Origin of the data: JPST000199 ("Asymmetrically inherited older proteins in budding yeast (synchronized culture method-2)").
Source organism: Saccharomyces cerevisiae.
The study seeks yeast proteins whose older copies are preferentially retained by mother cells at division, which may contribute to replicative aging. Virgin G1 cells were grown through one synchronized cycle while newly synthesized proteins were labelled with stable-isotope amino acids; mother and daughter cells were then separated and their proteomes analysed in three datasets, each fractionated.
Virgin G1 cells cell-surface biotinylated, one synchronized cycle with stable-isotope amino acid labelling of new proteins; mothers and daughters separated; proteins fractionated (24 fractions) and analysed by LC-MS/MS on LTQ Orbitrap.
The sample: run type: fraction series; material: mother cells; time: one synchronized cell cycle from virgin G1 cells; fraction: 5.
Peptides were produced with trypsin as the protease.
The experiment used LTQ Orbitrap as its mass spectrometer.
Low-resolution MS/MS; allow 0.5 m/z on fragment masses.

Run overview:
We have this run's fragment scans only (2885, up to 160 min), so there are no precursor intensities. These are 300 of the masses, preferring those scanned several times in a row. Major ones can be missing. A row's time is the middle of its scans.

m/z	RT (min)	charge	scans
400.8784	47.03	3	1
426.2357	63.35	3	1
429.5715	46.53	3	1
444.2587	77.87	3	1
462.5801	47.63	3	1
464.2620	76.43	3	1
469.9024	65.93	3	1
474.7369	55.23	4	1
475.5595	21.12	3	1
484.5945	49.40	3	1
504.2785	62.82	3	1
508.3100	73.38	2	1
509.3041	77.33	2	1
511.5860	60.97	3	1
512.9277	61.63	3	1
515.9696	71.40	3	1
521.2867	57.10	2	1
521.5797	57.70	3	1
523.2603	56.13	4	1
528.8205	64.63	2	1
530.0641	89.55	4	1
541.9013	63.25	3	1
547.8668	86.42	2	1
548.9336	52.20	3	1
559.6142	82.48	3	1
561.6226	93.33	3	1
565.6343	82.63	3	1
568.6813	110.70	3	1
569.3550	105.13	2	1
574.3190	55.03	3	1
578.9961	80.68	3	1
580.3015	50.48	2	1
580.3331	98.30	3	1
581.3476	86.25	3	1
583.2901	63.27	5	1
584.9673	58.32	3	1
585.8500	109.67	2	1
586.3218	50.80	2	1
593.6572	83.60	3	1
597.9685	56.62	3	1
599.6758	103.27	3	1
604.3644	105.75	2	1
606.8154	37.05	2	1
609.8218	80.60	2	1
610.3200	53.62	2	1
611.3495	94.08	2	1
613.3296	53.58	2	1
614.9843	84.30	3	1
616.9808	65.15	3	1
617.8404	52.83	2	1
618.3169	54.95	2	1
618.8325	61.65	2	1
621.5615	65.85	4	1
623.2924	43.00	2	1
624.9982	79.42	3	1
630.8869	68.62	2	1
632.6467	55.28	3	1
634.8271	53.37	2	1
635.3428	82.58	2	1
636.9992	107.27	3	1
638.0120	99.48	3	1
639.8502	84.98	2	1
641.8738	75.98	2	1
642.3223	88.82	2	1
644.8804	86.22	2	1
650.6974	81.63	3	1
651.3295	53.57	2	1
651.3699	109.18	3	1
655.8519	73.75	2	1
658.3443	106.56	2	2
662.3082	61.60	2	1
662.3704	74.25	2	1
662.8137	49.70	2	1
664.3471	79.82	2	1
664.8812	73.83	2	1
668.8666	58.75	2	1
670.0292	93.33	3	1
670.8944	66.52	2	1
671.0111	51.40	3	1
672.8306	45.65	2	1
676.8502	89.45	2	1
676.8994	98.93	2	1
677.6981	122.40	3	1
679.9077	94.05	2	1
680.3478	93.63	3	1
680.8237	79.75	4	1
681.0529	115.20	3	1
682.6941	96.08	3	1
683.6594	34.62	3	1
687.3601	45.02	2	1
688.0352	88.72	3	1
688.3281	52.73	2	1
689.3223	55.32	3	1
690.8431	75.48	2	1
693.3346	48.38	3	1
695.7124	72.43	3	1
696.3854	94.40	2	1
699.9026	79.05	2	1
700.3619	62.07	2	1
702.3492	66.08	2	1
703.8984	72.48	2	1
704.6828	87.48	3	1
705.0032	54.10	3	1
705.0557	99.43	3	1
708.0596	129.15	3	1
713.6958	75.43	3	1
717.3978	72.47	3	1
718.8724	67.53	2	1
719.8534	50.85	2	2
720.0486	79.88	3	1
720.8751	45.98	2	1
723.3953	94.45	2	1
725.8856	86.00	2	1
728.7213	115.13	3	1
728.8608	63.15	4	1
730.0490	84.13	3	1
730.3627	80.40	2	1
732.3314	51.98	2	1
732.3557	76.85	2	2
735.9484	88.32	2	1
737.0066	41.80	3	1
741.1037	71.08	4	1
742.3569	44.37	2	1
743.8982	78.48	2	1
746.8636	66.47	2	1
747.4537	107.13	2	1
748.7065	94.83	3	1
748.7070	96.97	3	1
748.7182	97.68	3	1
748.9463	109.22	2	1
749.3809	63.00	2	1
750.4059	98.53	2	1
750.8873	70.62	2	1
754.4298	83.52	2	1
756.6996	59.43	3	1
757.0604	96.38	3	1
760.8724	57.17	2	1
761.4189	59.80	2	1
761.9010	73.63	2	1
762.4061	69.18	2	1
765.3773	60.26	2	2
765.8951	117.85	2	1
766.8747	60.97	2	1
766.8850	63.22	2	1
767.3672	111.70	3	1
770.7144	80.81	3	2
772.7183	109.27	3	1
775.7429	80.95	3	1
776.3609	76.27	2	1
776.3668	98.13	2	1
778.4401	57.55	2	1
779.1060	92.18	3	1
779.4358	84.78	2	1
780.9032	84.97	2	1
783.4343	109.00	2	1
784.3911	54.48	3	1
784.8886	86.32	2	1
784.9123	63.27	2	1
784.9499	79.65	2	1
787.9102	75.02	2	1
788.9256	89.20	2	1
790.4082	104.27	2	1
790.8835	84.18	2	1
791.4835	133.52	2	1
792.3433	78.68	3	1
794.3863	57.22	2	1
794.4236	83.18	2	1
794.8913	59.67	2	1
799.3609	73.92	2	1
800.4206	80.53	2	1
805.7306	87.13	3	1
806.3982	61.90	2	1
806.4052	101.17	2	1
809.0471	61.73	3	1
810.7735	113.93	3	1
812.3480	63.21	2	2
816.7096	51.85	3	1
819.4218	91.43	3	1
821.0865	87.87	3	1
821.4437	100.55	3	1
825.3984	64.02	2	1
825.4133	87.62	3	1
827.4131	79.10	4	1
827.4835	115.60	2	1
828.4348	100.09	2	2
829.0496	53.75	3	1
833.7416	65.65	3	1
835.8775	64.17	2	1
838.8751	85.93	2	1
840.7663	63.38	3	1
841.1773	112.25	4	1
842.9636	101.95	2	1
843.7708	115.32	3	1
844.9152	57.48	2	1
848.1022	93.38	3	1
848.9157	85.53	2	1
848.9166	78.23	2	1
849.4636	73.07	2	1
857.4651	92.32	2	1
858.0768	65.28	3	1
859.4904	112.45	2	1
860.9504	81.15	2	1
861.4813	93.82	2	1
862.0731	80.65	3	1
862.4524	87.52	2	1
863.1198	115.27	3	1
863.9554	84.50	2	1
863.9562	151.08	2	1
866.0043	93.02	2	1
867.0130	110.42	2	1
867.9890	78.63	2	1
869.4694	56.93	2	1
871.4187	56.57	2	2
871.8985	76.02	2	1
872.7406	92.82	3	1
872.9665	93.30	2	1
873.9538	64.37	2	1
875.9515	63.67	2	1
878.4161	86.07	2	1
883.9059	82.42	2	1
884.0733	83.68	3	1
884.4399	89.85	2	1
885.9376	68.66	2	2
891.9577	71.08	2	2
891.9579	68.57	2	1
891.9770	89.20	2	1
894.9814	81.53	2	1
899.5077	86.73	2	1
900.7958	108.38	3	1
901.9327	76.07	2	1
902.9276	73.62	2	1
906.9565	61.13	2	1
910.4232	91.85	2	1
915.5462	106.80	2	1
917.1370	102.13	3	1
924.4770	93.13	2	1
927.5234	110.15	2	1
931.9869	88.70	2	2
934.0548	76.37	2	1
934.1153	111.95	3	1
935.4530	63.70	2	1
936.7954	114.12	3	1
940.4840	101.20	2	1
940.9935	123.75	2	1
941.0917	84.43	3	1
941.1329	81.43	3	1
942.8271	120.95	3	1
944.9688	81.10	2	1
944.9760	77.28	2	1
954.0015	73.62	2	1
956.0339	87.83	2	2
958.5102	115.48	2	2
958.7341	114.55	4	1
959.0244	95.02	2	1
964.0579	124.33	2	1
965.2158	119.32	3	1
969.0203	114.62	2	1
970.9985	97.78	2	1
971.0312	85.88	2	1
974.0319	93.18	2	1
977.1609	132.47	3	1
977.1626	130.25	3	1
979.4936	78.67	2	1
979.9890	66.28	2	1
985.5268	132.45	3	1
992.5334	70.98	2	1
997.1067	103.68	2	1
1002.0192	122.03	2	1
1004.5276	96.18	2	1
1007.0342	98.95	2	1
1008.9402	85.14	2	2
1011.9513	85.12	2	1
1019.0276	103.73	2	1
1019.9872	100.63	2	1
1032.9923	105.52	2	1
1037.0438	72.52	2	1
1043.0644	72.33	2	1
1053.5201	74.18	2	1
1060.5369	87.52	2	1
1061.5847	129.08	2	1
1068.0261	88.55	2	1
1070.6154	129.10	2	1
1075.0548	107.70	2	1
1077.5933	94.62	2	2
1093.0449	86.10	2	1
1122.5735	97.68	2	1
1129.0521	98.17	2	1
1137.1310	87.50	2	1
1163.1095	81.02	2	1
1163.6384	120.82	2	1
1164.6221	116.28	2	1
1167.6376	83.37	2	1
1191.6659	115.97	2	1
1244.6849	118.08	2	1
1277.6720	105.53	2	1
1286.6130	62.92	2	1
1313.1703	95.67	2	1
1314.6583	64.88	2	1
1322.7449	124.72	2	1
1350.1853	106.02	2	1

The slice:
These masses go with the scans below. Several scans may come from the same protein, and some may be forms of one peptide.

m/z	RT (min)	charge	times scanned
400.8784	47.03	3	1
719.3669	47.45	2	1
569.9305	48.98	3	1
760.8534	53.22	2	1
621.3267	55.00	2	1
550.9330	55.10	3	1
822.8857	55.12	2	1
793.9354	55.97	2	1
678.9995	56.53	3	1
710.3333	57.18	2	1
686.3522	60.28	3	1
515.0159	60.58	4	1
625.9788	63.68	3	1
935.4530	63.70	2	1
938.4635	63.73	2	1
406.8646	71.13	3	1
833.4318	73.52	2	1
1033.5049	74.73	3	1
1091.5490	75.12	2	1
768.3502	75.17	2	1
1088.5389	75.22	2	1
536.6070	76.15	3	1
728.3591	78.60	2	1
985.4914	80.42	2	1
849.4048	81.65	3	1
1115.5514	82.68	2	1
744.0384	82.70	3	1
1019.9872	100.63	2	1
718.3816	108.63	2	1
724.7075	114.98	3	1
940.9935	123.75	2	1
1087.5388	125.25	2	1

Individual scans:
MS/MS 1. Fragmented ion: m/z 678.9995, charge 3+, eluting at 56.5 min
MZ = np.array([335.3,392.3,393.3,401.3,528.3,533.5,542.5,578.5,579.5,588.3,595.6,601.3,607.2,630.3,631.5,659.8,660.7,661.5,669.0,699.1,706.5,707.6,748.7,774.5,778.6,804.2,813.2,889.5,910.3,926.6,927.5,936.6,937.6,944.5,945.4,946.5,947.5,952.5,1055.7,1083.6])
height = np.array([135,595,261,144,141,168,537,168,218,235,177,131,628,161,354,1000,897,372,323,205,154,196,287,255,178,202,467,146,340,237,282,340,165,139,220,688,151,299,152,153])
Ions assigned: 946.5 y8+, 607.2 y16+++, 542.5 y9++, 813.2 y14++, 631.5 b12++, 910.3 y16++, 952.5 b9+, 748.7 y13++, 774.5 y6+, 588.3 y15+++, 699.1 y12++, 804.2 y14-H2O++, 533.5 y4+ or y9-H2O++, 1083.6 y9+, 947.5 y8+ 13C, 889.5 y7+
Peptide: SEGHEVSILHGDLQTQER
Match probability: 99%

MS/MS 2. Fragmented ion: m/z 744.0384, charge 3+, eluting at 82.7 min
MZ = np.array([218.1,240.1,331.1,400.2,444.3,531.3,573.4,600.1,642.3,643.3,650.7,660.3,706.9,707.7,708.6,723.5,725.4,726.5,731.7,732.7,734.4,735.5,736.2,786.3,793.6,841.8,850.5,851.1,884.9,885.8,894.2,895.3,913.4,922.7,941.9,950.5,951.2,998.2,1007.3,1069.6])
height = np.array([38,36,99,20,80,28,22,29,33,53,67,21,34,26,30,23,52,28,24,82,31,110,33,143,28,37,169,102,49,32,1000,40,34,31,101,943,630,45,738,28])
Ions assigned: 894.2 y17++, 950.5 y18++, 1007.3 y19++ or b19++, 850.5 y16++, 786.3 y15++, 735.5 y14++, 941.9 y18-H2O++ or y18-NH3++, 331.1 b3+, 444.3 b4+, 650.7 y12++, 913.4 b9-H2O+, 706.9 y13++, 642.3 b6-H2O+, 600.1 y11++, 531.3 b5+, 723.5 y7-H2O+, 660.3 b6+
Peptide: GC[Carbamidomethyl]IISETGITSEQIHDIASAK
Match probability: 99%

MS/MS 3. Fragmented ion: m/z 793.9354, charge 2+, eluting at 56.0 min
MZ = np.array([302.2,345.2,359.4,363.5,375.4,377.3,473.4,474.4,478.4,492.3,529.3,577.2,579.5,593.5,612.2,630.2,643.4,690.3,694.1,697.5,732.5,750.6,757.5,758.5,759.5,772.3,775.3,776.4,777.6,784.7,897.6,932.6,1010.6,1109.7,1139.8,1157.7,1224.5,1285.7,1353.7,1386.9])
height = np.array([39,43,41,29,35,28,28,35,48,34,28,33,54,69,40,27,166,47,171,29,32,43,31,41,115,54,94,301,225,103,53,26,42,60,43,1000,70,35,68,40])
Ions assigned: 1157.7 y10+, 694.1 y12++, 643.4 y11++, 1353.7 b12+, 1109.7 b10+, 579.5 y10++, 897.6 b8+, 478.4 y4+, 690.3 y6+, 345.2 y3-H2O+, 1139.8 y10-H2O+, 1010.6 b9+, 1386.9 y12+, 302.2 b3+, 1285.7 y11+, 577.2 y5+, 363.5 y3+, 932.6 y8+
Peptide: TVTKPQEIIVDESK
Match probability: 99%

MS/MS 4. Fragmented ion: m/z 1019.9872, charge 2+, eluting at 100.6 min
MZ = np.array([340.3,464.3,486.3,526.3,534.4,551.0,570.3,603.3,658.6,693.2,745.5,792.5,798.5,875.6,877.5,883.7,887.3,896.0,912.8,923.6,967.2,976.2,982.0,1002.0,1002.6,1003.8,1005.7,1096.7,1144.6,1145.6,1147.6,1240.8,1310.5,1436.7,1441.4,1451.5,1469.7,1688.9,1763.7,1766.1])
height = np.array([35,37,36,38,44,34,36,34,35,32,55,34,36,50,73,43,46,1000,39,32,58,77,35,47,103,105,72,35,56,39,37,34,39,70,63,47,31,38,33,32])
Ions assigned: 896.0 y15++, 877.5 y7+, 1436.7 y12+, 1144.6 b10-H2O+, 1688.9 b14+, 1147.6 y10+, 464.3 y4+, 603.3 b5+
Peptide: FTPEQC[Carbamidomethyl]ENGVWQVIGFK
Match probability: 90%

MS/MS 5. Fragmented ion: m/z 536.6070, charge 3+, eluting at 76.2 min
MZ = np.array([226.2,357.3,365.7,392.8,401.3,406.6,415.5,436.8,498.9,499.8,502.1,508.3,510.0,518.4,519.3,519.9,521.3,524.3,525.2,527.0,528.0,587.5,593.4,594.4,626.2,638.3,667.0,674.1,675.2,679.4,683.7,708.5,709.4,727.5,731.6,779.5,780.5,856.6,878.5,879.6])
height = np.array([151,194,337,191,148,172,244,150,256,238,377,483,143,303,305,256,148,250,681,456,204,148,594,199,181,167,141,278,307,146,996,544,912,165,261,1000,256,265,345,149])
Ions assigned: 779.5 y6+, 683.7 y11++, 593.4 y4+, 708.5 y5+, 508.3 b9++, 878.5 y7+, 365.7 b6++, 675.2 b11++, 731.6 b12++, 498.9 y12+++, 780.5 y6+ 13C, 415.5 b7++, 594.4 y4+ 13C, 626.2 y10++, 226.2 b2-NH3+, 879.6 y7+ 13C
Peptide: NKDKEDVADWFIK
Match probability: 99%

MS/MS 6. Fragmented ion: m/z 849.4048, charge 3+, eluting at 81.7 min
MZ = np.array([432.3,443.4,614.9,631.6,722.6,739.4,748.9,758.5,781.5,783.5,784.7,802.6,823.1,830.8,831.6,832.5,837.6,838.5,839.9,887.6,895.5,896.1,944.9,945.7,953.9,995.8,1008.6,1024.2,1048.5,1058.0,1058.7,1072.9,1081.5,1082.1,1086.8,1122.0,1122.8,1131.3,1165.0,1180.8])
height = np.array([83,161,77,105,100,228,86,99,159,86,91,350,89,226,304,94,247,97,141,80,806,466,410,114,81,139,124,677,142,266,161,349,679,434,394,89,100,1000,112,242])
Ions assigned: 1131.3 y21++, 1081.5 y20++, 1024.2 y19++, 944.9 y17++ or b18++, 1086.8 b21++, 802.6 y14++, 1058.0 b20++, 1180.8 y22++, 739.4 b8-H2O+, 830.8 b16++ or y23+++, 995.8 y18++, 1008.6 b19++, 722.6 y13++, 758.5 y7+, 432.3 y4+, 887.6 y8+, 614.9 y11++
Peptide: GEVVDGTVVSC[Carbamidomethyl]SQHGFEVQVGPMK
Match probability: 99%

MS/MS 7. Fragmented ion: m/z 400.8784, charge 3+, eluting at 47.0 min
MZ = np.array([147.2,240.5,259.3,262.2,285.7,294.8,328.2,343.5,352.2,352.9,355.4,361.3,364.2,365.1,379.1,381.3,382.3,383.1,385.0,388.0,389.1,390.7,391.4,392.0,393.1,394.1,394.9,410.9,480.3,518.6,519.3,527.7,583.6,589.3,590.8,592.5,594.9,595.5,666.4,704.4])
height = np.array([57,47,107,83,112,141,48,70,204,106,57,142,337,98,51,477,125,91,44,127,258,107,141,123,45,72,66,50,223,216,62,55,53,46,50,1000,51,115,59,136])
Ions assigned: 381.3 b3+, 364.2 b3-NH3+, 480.3 y3+ or b4+, 361.3 y6++ or b7++, 704.4 y6-NH3+ or b7-NH3+, 382.3 b3+ 13C, 365.1 b3-NH3+ 13C, 147.2 y1+, 527.7 b9++, 410.9 y7++
Peptide: NHEVLGAFWK
Match probability: 30%
Other candidates: MHNSIVMIQK - 5%
The evidence is split between these peptides.

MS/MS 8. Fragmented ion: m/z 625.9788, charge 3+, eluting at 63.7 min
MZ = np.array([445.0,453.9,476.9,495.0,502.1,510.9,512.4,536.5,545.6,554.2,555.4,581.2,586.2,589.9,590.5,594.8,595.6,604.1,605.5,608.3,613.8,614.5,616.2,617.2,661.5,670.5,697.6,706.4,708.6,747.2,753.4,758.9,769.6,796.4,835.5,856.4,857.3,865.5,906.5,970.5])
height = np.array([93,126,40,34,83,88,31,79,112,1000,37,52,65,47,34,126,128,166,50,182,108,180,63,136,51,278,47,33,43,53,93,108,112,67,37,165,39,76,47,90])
Ions assigned: 554.2 b10++, 670.5 y6+, 604.1 b11++, 856.4 y8+, 453.9 b8++, 594.8 b11-H2O++, 769.6 y7+, 445.0 b8-H2O++, 970.5 y9+, 510.9 b9++, 661.5 b12++, 906.5 b8+, 857.3 y8+ 13C, 835.5 b7+
Peptide: TPHEIQEANSVDMSALK[Label:13C(6)]
Match probability: 90%

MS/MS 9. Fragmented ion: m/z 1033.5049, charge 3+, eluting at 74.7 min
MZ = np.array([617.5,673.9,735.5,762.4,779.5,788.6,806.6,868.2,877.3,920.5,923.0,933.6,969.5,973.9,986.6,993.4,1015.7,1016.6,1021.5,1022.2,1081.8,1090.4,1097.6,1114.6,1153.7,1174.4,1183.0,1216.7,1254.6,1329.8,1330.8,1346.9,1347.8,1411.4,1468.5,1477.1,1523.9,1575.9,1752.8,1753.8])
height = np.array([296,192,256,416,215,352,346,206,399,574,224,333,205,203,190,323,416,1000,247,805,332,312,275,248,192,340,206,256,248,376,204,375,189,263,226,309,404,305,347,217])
Ions assigned: 762.4 y14++, 1523.9 y14+, 877.3 y16++, 1329.8 b13-NH3+, 1346.9 b13+, 788.6 b15++, 1752.8 y16+, 933.6 y17++, 1575.9 b15+, 617.5 b12++, 1216.7 b12-NH3+, 1254.6 y11+, 923.0 b18++, 1753.8 y16+ 13C, 779.5 b15-H2O++, 868.2 y16-H2O++, 1330.8 b13-NH3+ 13C, 973.9 b19++, 673.9 b13++, 1153.7 y10+, 1347.8 b13+ 13C
Peptide: QR[Label:13C(6)]PMTTAAEGALINDGPDTNLNANNTQMK[Label:13C(6)]
Match probability: 60%

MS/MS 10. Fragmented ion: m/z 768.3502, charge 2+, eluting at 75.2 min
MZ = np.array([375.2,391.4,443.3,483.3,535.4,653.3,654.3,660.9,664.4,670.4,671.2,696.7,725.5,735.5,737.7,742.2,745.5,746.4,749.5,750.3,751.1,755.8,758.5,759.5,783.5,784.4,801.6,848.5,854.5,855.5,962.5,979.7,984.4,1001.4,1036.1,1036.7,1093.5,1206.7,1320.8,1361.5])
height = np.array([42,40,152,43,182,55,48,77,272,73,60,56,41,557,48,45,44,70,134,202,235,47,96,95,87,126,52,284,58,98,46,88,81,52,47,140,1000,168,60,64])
Ions assigned: 1093.5 y10+, 735.5 y6+, 848.5 y7+, 664.4 y5+, 535.4 y4+, 1206.7 y11+, 443.3 b4+, 1036.7 y9+, 784.4 b8-NH3+, 855.5 b9-NH3+, 979.7 y8+, 783.5 b8-H2O+, 660.9 y12++, 670.4 b7-H2O+, 1320.8 y12+, 854.5 b9-H2O+, 801.6 b8+, 1001.4 b10+, 962.5 y8-NH3+, 483.3 b5-NH3+, 375.2 y3+
Peptide: NTNIGGMIAEC[Carbamidomethyl]AER
Match probability: 99%

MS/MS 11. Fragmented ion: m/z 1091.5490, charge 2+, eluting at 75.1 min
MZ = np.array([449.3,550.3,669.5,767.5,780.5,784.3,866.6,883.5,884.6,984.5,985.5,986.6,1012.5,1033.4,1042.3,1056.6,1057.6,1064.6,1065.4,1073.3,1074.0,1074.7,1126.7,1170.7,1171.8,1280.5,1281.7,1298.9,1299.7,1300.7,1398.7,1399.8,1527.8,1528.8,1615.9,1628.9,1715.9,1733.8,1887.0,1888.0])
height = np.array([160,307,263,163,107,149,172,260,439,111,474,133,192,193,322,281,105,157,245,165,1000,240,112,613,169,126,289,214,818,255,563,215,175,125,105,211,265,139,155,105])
Ions assigned: 1299.7 y13+, 1170.7 y12+, 1398.7 y14+, 985.5 y10+, 884.6 y9+, 1042.3 y21++, 1281.7 b13-NH3+ or y13-H2O+, 1056.6 y11+, 1715.9 y17+, 669.5 y7+, 883.5 b9+, 1300.7 y13+ 13C, 1399.8 y14+ 13C, 1628.9 y16+, 1012.5 b10+, 1527.8 y15+, 866.6 y9-H2O+ or b9-NH3+, 1171.8 y12+ 13C, 767.5 b8-NH3+, 449.3 b5-H2O+, 1887.0 y19+, 986.6 y10+ 13C, 1528.8 y15+ 13C, 1126.7 b11+, 984.5 a10+, 780.5 y8-NH3+, 1057.6 y11+ 13C, 1888.0 y19+ 13C
Peptide: VPVGNSTEVENATSQLTGTSGK[Label:13C(6)]
Match probability: 99%

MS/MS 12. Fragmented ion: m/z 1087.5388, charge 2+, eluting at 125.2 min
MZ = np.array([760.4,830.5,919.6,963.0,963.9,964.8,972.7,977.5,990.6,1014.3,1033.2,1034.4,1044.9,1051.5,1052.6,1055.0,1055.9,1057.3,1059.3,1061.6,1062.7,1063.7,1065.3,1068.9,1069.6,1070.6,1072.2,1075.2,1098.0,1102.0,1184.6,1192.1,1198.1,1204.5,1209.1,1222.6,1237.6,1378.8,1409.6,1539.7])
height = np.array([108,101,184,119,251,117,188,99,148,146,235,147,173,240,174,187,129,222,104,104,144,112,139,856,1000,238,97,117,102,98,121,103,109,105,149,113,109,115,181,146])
Ions assigned: 972.7 y10-H2O+, 919.6 y9+, 1409.6 b14-H2O+, 990.6 y10+, 1184.6 b11+, 1378.8 y14-H2O+, 1222.6 y12+, 1237.6 b12-H2O+, 760.4 b7-H2O+
Peptide: STVETFISSMTATADVLAMAK
Match probability: 60%

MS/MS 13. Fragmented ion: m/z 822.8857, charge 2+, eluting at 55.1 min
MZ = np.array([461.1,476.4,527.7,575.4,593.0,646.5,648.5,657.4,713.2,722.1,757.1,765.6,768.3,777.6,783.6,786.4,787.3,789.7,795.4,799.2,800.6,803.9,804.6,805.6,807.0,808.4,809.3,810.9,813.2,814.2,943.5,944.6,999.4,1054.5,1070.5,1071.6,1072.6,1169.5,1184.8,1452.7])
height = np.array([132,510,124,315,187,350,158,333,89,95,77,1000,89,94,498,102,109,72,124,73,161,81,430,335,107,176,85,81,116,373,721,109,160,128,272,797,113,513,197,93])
Ions assigned: 765.6 y13++, 1071.6 y9+, 943.5 y8+, 1169.5 b10+, 476.4 y4+, 783.6 y7+, 814.2 p-H2O++, 646.5 y6+, 657.4 y11++, 575.4 y5+, 1070.5 b9+, 1184.8 y10+, 593.0 y10++, 999.4 b8+, 648.5 y11-H2O++, 461.1 b4+, 1054.5 y9-NH3+, 1072.6 y9+ 13C, 944.6 y8+ 13C, 722.1 y12++, 1452.7 b13-H2O+
Peptide: DSEEIQC[Carbamidomethyl]HAVSTLR
Match probability: 99%

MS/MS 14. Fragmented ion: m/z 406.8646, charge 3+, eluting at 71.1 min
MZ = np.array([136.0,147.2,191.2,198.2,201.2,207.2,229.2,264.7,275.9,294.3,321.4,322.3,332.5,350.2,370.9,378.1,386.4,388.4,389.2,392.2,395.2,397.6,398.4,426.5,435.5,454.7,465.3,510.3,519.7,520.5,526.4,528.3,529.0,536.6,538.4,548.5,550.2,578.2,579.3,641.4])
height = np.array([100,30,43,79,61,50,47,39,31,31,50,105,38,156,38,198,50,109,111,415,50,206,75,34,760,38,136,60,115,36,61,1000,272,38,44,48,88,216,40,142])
Ions assigned: 528.3 y4+ or y8++, 435.5 y7++, 578.2 b4+, 378.1 y6++, 350.2 b2+, 641.4 y5+, 465.3 b3+, 322.3 a2+, 136.0 immonium Y, 510.3 y4-H2O+, 321.4 y5++, 207.2 y3++, 579.3 b4+ 13C, 264.7 y4++, 147.2 y1+
Peptide: YWDIIDEHK
Match probability: 99%

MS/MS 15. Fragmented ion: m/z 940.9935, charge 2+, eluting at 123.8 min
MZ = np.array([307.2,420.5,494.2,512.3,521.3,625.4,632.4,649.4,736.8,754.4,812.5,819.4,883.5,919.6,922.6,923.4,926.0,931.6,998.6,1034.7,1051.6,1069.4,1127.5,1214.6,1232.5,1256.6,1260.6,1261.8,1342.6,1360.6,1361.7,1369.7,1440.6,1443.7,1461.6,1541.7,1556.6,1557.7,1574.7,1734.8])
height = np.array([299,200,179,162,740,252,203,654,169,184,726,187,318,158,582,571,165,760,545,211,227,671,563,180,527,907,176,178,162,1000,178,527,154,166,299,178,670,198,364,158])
Ions assigned: 1360.6 b11+, 1256.6 y9+, 931.6 p-H2O++, 521.3 y4+, 812.5 y6+, 1069.4 b9+, 649.4 y5+, 1127.5 y8+, 998.6 y7+, 1232.5 b10+, 1369.7 y10+, 1574.7 b13+, 883.5 b8+, 307.2 y2+, 1461.6 b12+, 625.4 b6+, 1051.6 b9-H2O+, 632.4 y5-NH3+, 420.5 y3+, 754.4 b7+, 1214.6 b10-H2O+, 494.2 b5-H2O+, 1541.7 y12+, 1361.7 b11+ 13C, 1443.7 b12-H2O+, 512.3 b5+, 1342.6 b11-H2O+, 1734.8 b14+, 1440.6 y11+
Peptide: LILTAIEEWYQTIC[Carbamidomethyl]K
Match probability: 99%

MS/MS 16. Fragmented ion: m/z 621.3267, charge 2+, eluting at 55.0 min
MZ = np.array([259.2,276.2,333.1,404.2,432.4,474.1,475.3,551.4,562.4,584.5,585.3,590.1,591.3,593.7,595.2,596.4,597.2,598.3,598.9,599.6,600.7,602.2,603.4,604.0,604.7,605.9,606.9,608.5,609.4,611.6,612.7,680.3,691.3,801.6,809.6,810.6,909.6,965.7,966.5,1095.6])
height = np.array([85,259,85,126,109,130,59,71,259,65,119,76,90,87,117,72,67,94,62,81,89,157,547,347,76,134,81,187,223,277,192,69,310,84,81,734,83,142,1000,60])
Ions assigned: 966.5 y9+, 810.6 y7+, 276.2 b2+, 404.2 a4+, 432.4 b4+, 259.2 b2-NH3+, 333.1 b3+, 909.6 y8+, 551.4 y5-NH3+, 680.3 y6-NH3+
Peptide: FQGVLESEAQK[Label:13C(6)]
Match probability: 50%

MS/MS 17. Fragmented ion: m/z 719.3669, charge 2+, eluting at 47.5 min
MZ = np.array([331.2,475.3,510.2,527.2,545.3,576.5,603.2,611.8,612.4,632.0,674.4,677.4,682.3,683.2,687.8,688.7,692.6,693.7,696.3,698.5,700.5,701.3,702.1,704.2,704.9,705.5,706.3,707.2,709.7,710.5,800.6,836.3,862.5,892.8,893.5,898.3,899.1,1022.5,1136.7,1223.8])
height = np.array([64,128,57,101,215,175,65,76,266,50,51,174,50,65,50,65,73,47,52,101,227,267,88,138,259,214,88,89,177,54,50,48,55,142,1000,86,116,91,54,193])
Ions assigned: 893.5 y8+, 612.4 y11++, 545.3 b5+, 1223.8 y11+, 527.2 b5-H2O+, 1022.5 y9+, 683.2 y6+, 1136.7 y10+
Peptide: TISNEPLTTGNER[Label:13C(6)]
Match probability: 90%

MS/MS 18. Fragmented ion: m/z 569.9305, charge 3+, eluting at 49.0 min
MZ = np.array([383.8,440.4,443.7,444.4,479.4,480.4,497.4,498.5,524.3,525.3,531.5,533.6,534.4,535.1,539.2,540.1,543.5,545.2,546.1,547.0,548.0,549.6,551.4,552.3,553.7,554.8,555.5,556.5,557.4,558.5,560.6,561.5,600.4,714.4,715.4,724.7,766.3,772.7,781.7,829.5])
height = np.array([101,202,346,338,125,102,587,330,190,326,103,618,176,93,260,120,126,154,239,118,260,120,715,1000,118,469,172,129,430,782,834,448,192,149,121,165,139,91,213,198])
Ions assigned: 554.8 b9++, 781.7 b13++, 440.4 b7++, 829.5 y7+, 600.4 y5+, 724.7 b12++, 714.4 y6+, 766.3 b6+, 383.8 b6++
Peptide: HNPQEC[Carbamidomethyl]LDNPELNK
Match probability: 99%

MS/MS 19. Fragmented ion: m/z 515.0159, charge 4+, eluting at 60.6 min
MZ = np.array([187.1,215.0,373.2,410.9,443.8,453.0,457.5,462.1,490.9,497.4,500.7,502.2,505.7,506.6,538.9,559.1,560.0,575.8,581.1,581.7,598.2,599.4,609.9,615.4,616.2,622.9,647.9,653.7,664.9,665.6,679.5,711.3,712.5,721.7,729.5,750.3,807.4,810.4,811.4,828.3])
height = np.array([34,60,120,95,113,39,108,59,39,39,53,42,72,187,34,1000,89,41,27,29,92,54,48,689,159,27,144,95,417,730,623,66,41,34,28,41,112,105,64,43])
Ions assigned: 559.1 b5+ or y10++, 615.4 y11++, 664.9 y12++, 373.2 y3+, 443.8 y12+++, 807.4 y15++, 810.4 b8-H2O+, 653.7 y18+++, 410.9 y11+++, 598.2 b6-H2O+, 711.3 b7-H2O+, 215.0 b2+, 828.3 b8+, 502.2 y4+, 729.5 b7+
Peptide: VDTENGIVIPHAHGDEVVR
Match probability: 99%

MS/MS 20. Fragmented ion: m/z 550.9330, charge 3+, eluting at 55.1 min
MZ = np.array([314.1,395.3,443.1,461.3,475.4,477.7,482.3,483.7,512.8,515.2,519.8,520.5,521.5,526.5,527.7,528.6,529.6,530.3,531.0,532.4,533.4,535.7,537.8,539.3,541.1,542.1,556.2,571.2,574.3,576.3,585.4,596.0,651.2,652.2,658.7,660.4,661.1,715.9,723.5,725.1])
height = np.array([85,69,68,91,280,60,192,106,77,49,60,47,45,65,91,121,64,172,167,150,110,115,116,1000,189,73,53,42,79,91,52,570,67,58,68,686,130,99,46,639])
Compared with scan 13, this peptide measures about 6.02 Da heavier. The peaks in common include scan 13's b4+. Moved by the same mass, divided by the ion's charge: scan 13's y4+ to 482.3, y10++ to 596.0, y11++ to 660.4, y12++ to 725.1.
Ions assigned: 539.3 y9++, 660.4 y11++, 725.1 y12++, 596.0 y10++, 475.4 y8++, 482.3 y4+, 535.7 b9++, 461.3 b4+, 576.3 b10-H2O++, 314.1 b3-H2O+, 574.3 b5+, 443.1 b4-H2O+, 556.2 b5-H2O+, 585.4 b10++
Peptide: DSEEIQC[Carbamidomethyl]HAVSTLR[Label:13C(6)]
Match probability: 99%

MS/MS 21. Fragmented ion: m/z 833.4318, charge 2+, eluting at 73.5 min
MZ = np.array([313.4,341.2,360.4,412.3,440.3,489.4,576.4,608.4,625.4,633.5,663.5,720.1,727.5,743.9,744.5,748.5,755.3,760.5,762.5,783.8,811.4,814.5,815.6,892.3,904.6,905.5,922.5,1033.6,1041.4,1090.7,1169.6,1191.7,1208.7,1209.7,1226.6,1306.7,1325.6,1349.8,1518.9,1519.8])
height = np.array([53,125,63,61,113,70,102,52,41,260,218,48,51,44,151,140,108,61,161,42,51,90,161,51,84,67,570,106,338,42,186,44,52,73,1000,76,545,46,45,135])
Ions assigned: 1226.6 y11+, 1325.6 y12+, 1041.4 y9+, 663.5 y12++, 1169.6 y10+, 748.5 y14++, 341.2 b4+, 440.3 b5+, 576.4 y10-H2O++, 1209.7 y11-NH3+, 412.3 a5+, 608.4 b7-NH3+, 1208.7 y11-H2O+, 720.1 y13++, 783.8 y15++, 625.4 b7+
Peptide: VAGIVGQLC[Carbamidomethyl]EGSENVK[Label:13C(6)]
Match probability: 90%

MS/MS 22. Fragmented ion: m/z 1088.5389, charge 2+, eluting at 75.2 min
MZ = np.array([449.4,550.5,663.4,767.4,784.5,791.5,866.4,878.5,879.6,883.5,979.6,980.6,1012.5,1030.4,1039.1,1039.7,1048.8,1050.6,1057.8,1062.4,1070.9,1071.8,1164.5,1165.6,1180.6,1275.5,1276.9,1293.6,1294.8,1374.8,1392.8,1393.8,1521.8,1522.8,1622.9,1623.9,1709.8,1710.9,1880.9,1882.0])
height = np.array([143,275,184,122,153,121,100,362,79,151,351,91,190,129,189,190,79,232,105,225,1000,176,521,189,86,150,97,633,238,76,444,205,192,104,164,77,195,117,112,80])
Against scan 11, this peptide measures about 6.02 Da lighter. The peaks in common include that scan's b9+ and b10+. Shifted by that mass: scan 11's y7+ to 663.4, y9+ to 878.5, y10+ to 979.6, y11+ to 1050.6, y12+ to 1164.5.
Ions assigned: 1293.6 y13+, 1164.5 y12+, 1392.8 y14+, 878.5 y9+, 979.6 y10+, 550.5 y6+, 1294.8 y13+ 13C, 1050.6 y11+, 1393.8 y14+ 13C, 1709.8 y17+, 1521.8 y15+, 1012.5 b10+, 1039.1 y21++, 1165.6 y12+ 13C, 663.4 y7+, 1622.9 y16+, 784.5 b8+, 883.5 b9+, 449.4 b5-H2O+ or y5+, 767.4 b8-NH3+, 791.5 y8+, 1880.9 y19+, 1522.8 y15+ 13C, 866.4 b9-NH3+, 980.6 y10+ 13C, 1180.6 b12-NH3+, 1882.0 y19+ 13C, 879.6 y9+ 13C, 1623.9 y16+ 13C, 1374.8 y14-H2O+
Peptide: VPVGNSTEVENATSQLTGTSGK
Match probability: 99%

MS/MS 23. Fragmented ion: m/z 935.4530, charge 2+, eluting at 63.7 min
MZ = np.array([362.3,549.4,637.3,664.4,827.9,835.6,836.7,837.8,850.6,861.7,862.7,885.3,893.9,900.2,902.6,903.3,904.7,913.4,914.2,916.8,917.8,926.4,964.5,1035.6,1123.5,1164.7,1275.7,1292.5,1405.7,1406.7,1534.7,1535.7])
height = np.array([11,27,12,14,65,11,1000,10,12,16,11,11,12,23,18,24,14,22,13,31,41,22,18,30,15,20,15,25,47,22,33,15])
Ions assigned: 836.7 y15++, 1405.7 y13+, 1534.7 y14+, 1035.6 y10+, 549.4 y5+, 1292.5 y12+, 1406.7 y13+ 13C, 926.4 p-H2O++, 1164.7 y11+, 1535.7 y14+ 13C, 664.4 y6+
Peptide: TPHEIQEANSVDMSALK
Match probability: 99%

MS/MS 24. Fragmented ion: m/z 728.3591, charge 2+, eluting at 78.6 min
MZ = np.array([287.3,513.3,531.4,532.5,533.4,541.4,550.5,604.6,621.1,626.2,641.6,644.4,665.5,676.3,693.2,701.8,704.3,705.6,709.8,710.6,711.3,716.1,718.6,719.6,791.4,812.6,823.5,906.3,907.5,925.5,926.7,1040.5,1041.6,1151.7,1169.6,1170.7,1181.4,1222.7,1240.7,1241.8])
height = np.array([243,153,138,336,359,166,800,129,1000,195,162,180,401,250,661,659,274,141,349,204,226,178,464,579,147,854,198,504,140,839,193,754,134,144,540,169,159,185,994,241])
Ions assigned: 621.1 y10++, 1240.7 y10+, 812.6 y6+, 925.5 y7+, 550.5 y4+, 1040.5 y8+, 719.6 p-H2O++, 1169.6 y9+, 906.3 b8+, 665.5 y5+, 532.5 y4-H2O+, 287.3 b3+, 1241.8 y10+ 13C, 626.2 b6-H2O+, 926.7 y7+ 13C, 1222.7 y10-H2O+, 644.4 b6+, 1170.7 y9+ 13C, 1181.4 b10+, 513.3 b5-H2O+, 791.4 b7+, 1151.7 y9-H2O+, 531.4 b5+, 1041.6 y8+ 13C
Peptide: SQAEDLFDQFKK
Match probability: 99%

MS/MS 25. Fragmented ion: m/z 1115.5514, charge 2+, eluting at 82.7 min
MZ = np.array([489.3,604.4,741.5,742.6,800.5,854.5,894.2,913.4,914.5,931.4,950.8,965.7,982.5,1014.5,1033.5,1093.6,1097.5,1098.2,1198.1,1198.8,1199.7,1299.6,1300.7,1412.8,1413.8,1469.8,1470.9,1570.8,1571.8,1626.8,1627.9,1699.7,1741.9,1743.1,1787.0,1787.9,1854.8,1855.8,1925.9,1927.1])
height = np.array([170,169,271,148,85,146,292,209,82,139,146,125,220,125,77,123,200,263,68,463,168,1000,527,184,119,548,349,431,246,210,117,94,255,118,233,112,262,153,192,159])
Ions assigned: 1299.6 y12+, 1469.8 y14+, 1300.7 y12+ 13C, 1198.8 y11+, 1570.8 y15+, 1470.9 y14+ 13C, 894.2 y17++, 741.5 y7+, 1854.8 b17+, 1741.9 b16+, 1571.8 y15+ 13C, 1787.0 y17+, 982.5 y9+, 1626.8 b15+, 913.4 b9-H2O+, 1925.9 b18+, 1412.8 y13+, 489.3 y5+, 604.4 y6+, 1199.7 y11+ 13C, 1927.1 b18+ 13C, 1855.8 b17+ 13C, 742.6 y7+ 13C, 854.5 y8+, 950.8 y18++, 931.4 b9+, 1014.5 b10-H2O+, 1093.6 y10-H2O+, 1413.8 y13+ 13C, 1743.1 b16+ 13C, 1627.9 b15+ 13C, 1787.9 y17+ 13C, 1699.7 y16+, 800.5 b8-H2O+, 914.5 b9-H2O+ 13C, 1033.5 b20-H2O++
Peptide: GC[Carbamidomethyl]IISETGITSEQIHDIASAK
Match probability: 99%

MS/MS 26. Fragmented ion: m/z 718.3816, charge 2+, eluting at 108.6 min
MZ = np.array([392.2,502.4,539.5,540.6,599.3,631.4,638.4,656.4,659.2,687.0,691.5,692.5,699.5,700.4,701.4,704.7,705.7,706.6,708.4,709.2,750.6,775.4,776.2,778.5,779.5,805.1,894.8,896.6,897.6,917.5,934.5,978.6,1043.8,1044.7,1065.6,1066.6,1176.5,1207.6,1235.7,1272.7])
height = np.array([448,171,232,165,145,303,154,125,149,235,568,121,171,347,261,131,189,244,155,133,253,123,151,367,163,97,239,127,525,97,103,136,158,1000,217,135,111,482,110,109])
Ions assigned: 1044.7 y8+, 897.6 y7+, 1207.6 y9+, 392.2 b3+, 750.6 y6+
Peptide: NNYFFLEEIIK[Label:13C(6)]
Match probability: 50%

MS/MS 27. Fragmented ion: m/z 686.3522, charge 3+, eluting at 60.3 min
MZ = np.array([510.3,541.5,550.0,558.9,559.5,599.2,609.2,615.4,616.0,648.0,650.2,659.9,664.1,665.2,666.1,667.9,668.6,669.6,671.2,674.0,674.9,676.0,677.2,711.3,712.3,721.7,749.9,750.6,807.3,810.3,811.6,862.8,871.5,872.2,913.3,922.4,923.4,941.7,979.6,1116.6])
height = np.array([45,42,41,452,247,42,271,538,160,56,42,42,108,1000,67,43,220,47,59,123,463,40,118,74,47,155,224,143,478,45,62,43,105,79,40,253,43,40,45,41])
The same neutral mass as scan 19, at another charge and at about the same time. Shared peaks include scan 19's y11++, y12++ and y15++.
Ions assigned: 665.2 y12++, 615.4 y11++, 807.3 y15++, 558.9 y10++ or b5+, 922.4 y17++, 749.9 y14++, 616.0 b6+, 721.7 y13++, 674.0 y6+, 871.5 y16++, 979.6 y18++
Peptide: VDTENGIVIPHAHGDEVVR
Match probability: 99%

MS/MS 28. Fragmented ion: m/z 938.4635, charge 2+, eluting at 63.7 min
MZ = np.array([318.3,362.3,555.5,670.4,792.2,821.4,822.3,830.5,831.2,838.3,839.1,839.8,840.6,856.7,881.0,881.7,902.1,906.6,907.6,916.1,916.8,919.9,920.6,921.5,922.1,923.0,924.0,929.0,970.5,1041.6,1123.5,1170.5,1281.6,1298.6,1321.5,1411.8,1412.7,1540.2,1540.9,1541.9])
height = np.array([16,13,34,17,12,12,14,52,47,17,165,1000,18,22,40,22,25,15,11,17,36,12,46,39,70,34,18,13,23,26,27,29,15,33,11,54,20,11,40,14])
Same neutral mass as scan 8, at another charge and at about the same time. Recurring here: that scan's b8+, y6+, y8+ and y9+.
Ions assigned: 839.8 y15++, 1411.8 y13+, 830.5 y15-H2O++, 1540.9 y14+, 555.5 y5+, 1298.6 y12+, 1170.5 y11+, 1041.6 y10+, 970.5 y9+, 856.7 y8+, 1412.7 y13+ 13C, 670.4 y6+, 906.6 b8+, 1541.9 y14+ 13C, 907.6 b8+ 13C
Peptide: TPHEIQEANSVDMSALK[Label:13C(6)]
Match probability: 99%

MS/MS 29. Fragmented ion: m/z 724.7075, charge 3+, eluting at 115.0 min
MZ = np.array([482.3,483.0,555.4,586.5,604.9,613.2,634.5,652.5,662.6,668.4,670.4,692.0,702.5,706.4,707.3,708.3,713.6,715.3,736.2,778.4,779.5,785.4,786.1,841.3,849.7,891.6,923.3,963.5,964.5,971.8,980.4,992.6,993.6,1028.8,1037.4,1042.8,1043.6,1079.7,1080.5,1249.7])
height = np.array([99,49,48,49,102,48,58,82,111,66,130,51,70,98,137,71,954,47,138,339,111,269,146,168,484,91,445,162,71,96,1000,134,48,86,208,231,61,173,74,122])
Ions assigned: 980.4 y16++, 849.7 y14++, 923.3 y15++, 785.4 y13++, 1037.4 y17++, 736.2 y12++, 662.6 y11++, 702.5 b6+, 692.0 y17+++, 555.4 y9++, 613.2 y10++
Peptide: VNNFQVFVDNIEHLENLK
Match probability: 90%

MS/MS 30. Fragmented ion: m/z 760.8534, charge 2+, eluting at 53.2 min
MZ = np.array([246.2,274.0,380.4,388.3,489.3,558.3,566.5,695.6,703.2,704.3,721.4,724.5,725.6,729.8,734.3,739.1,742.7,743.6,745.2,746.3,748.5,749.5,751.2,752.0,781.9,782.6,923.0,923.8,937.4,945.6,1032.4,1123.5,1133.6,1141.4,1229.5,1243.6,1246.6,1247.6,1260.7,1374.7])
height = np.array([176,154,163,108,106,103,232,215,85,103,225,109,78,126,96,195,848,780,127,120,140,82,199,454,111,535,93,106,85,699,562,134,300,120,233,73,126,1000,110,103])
Ions assigned: 1247.6 y11+, 945.6 y8+, 1032.4 y9+, 782.6 y7+, 752.0 p-H2O++, 1133.6 y10+, 566.5 y5+, 721.4 b6-H2O+, 695.6 y6+, 739.1 b6+, 246.2 a2+, 380.4 y3+, 274.0 b2+, 1123.5 b10-H2O+, 1141.4 b10+, 388.3 b3+, 489.3 b4+, 558.3 b5-H2O+, 937.4 b8-H2O+
Peptide: C[Carbamidomethyl]INTSYSEGELNK[Label:13C(6)]
Match probability: 99%

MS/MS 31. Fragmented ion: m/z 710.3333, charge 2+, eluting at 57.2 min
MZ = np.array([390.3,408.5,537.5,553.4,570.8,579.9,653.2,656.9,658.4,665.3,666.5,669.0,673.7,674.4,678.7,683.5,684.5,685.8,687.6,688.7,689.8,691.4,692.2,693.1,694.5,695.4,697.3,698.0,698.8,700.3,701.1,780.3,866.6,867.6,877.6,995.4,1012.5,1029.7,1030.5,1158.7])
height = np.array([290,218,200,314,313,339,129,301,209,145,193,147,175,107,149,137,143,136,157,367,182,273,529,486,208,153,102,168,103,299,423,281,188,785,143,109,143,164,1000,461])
Ions assigned: 1030.5 y9+, 867.6 y8+, 1158.7 y10+, 701.1 p-H2O++, 579.9 y10++, 553.4 b4+, 390.3 b3+, 780.3 y7+, 408.5 y4+, 537.5 y5+, 666.5 y6+, 866.6 b7-NH3+, 1012.5 b8+, 995.4 b8-NH3+
Peptide: NFQYSNEEGGLR[Label:13C(6)]
Match probability: 99%

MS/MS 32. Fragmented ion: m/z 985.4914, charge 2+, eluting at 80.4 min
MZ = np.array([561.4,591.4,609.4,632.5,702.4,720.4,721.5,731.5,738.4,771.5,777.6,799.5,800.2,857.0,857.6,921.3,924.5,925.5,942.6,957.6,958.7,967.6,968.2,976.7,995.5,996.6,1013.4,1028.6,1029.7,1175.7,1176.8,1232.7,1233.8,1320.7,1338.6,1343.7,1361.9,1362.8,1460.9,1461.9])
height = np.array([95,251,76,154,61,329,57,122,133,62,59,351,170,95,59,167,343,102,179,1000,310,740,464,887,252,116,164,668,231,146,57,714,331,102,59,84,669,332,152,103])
Ions assigned: 957.6 y8+, 976.7 p-H2O++, 1232.7 y11+, 1361.9 y12+, 1028.6 y9+, 799.5 y14++, 924.5 b8-H2O+, 1362.8 y12+ 13C, 1233.8 y11+ 13C, 720.4 b6-H2O+, 958.7 y8+ 13C, 995.5 b9-H2O+, 591.4 b5-H2O+, 1029.7 y9+ 13C, 942.6 b8+, 921.3 y16++, 1013.4 b9+, 632.5 y5+, 1460.9 y13+, 1175.7 y10+, 738.4 b6+, 731.5 y6+, 996.6 b9-H2O+ 13C, 1461.9 y13+ 13C, 1320.7 b12-H2O+, 857.0 y15++, 561.4 y4+, 1343.7 y12-H2O+, 609.4 b5+, 777.6 b7-H2O+, 1338.6 b12+, 1176.8 y10+ 13C
Peptide: EKDHVEGFAPEVAWVTR
Match probability: 99%

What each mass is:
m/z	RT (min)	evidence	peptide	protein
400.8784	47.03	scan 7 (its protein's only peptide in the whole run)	NHEVLGAFWK (only a guess)	KSH1, if the peptide is right (rests on one peptide)
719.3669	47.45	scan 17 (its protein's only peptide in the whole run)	TISNEPLTTGNER[Label:13C(6)]	MRP1 (rests on one peptide)
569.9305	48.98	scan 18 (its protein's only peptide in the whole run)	HNPQEC[Carbamidomethyl]LDNPELNK	PET191 (rests on one peptide)
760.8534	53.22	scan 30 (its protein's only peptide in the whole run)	C[Carbamidomethyl]INTSYSEGELNK[Label:13C(6)]	TIM10 (rests on one peptide)
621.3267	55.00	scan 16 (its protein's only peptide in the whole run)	FQGVLESEAQK[Label:13C(6)] (only a guess)	RPC34, if the peptide is right (rests on one peptide)
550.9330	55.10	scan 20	DSEEIQC[Carbamidomethyl]HAVSTLR[Label:13C(6)]	VAC8
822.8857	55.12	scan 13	DSEEIQC[Carbamidomethyl]HAVSTLR	VAC8
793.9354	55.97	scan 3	TVTKPQEIIVDESK	MAK5
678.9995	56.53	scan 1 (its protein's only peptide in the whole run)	SEGHEVSILHGDLQTQER	DBP5 (rests on one peptide)
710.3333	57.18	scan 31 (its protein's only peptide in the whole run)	NFQYSNEEGGLR[Label:13C(6)]	PRP4 (rests on one peptide)
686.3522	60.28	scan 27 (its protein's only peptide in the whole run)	VDTENGIVIPHAHGDEVVR	YNL035C (rests on one peptide)
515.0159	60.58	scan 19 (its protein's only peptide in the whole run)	VDTENGIVIPHAHGDEVVR	YNL035C (rests on one peptide)
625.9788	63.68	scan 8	TPHEIQEANSVDMSALK[Label:13C(6)]	RIP1
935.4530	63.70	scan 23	TPHEIQEANSVDMSALK	RIP1
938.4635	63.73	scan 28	TPHEIQEANSVDMSALK[Label:13C(6)]	RIP1
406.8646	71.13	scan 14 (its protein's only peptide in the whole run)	YWDIIDEHK	ACS1 (rests on one peptide)
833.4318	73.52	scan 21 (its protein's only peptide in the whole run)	VAGIVGQLC[Carbamidomethyl]EGSENVK[Label:13C(6)]	BUD17 (rests on one peptide)
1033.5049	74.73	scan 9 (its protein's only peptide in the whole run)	QR[Label:13C(6)]PMTTAAEGALINDGPDTNLNANNTQMK[Label:13C(6)] (uncertain)	GCR2, if the peptide is right (rests on one peptide)
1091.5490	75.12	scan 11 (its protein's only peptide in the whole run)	VPVGNSTEVENATSQLTGTSGK[Label:13C(6)]	LIP5 (rests on one peptide)
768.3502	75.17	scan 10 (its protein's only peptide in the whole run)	NTNIGGMIAEC[Carbamidomethyl]AER	SMM1 (rests on one peptide)
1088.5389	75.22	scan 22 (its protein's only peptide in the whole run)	VPVGNSTEVENATSQLTGTSGK	LIP5 (rests on one peptide)
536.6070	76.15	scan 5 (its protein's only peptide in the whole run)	NKDKEDVADWFIK	TMT1 (rests on one peptide)
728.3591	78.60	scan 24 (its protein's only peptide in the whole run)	SQAEDLFDQFKK	GLO3 (rests on one peptide)
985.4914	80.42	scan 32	EKDHVEGFAPEVAWVTR	YHR020W
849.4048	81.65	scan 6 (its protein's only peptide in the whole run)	GEVVDGTVVSC[Carbamidomethyl]SQHGFEVQVGPMK	RPB7 (rests on one peptide)
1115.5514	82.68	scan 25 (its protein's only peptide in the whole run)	GC[Carbamidomethyl]IISETGITSEQIHDIASAK	GDH3 (rests on one peptide)
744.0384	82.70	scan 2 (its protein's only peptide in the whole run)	GC[Carbamidomethyl]IISETGITSEQIHDIASAK	GDH3 (rests on one peptide)
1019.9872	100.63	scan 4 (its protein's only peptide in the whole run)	FTPEQC[Carbamidomethyl]ENGVWQVIGFK	MOD5 (rests on one peptide)
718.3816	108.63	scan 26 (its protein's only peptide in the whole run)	NNYFFLEEIIK[Label:13C(6)] (only a guess)	JEM1, if the peptide is right (rests on one peptide)
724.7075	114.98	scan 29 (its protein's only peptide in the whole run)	VNNFQVFVDNIEHLENLK	DSD1 (rests on one peptide)
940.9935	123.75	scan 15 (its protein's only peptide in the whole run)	LILTAIEEWYQTIC[Carbamidomethyl]K	GGA2 (rests on one peptide)
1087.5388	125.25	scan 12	STVETFISSMTATADVLAMAK (uncertain)	RIP1, if the peptide is right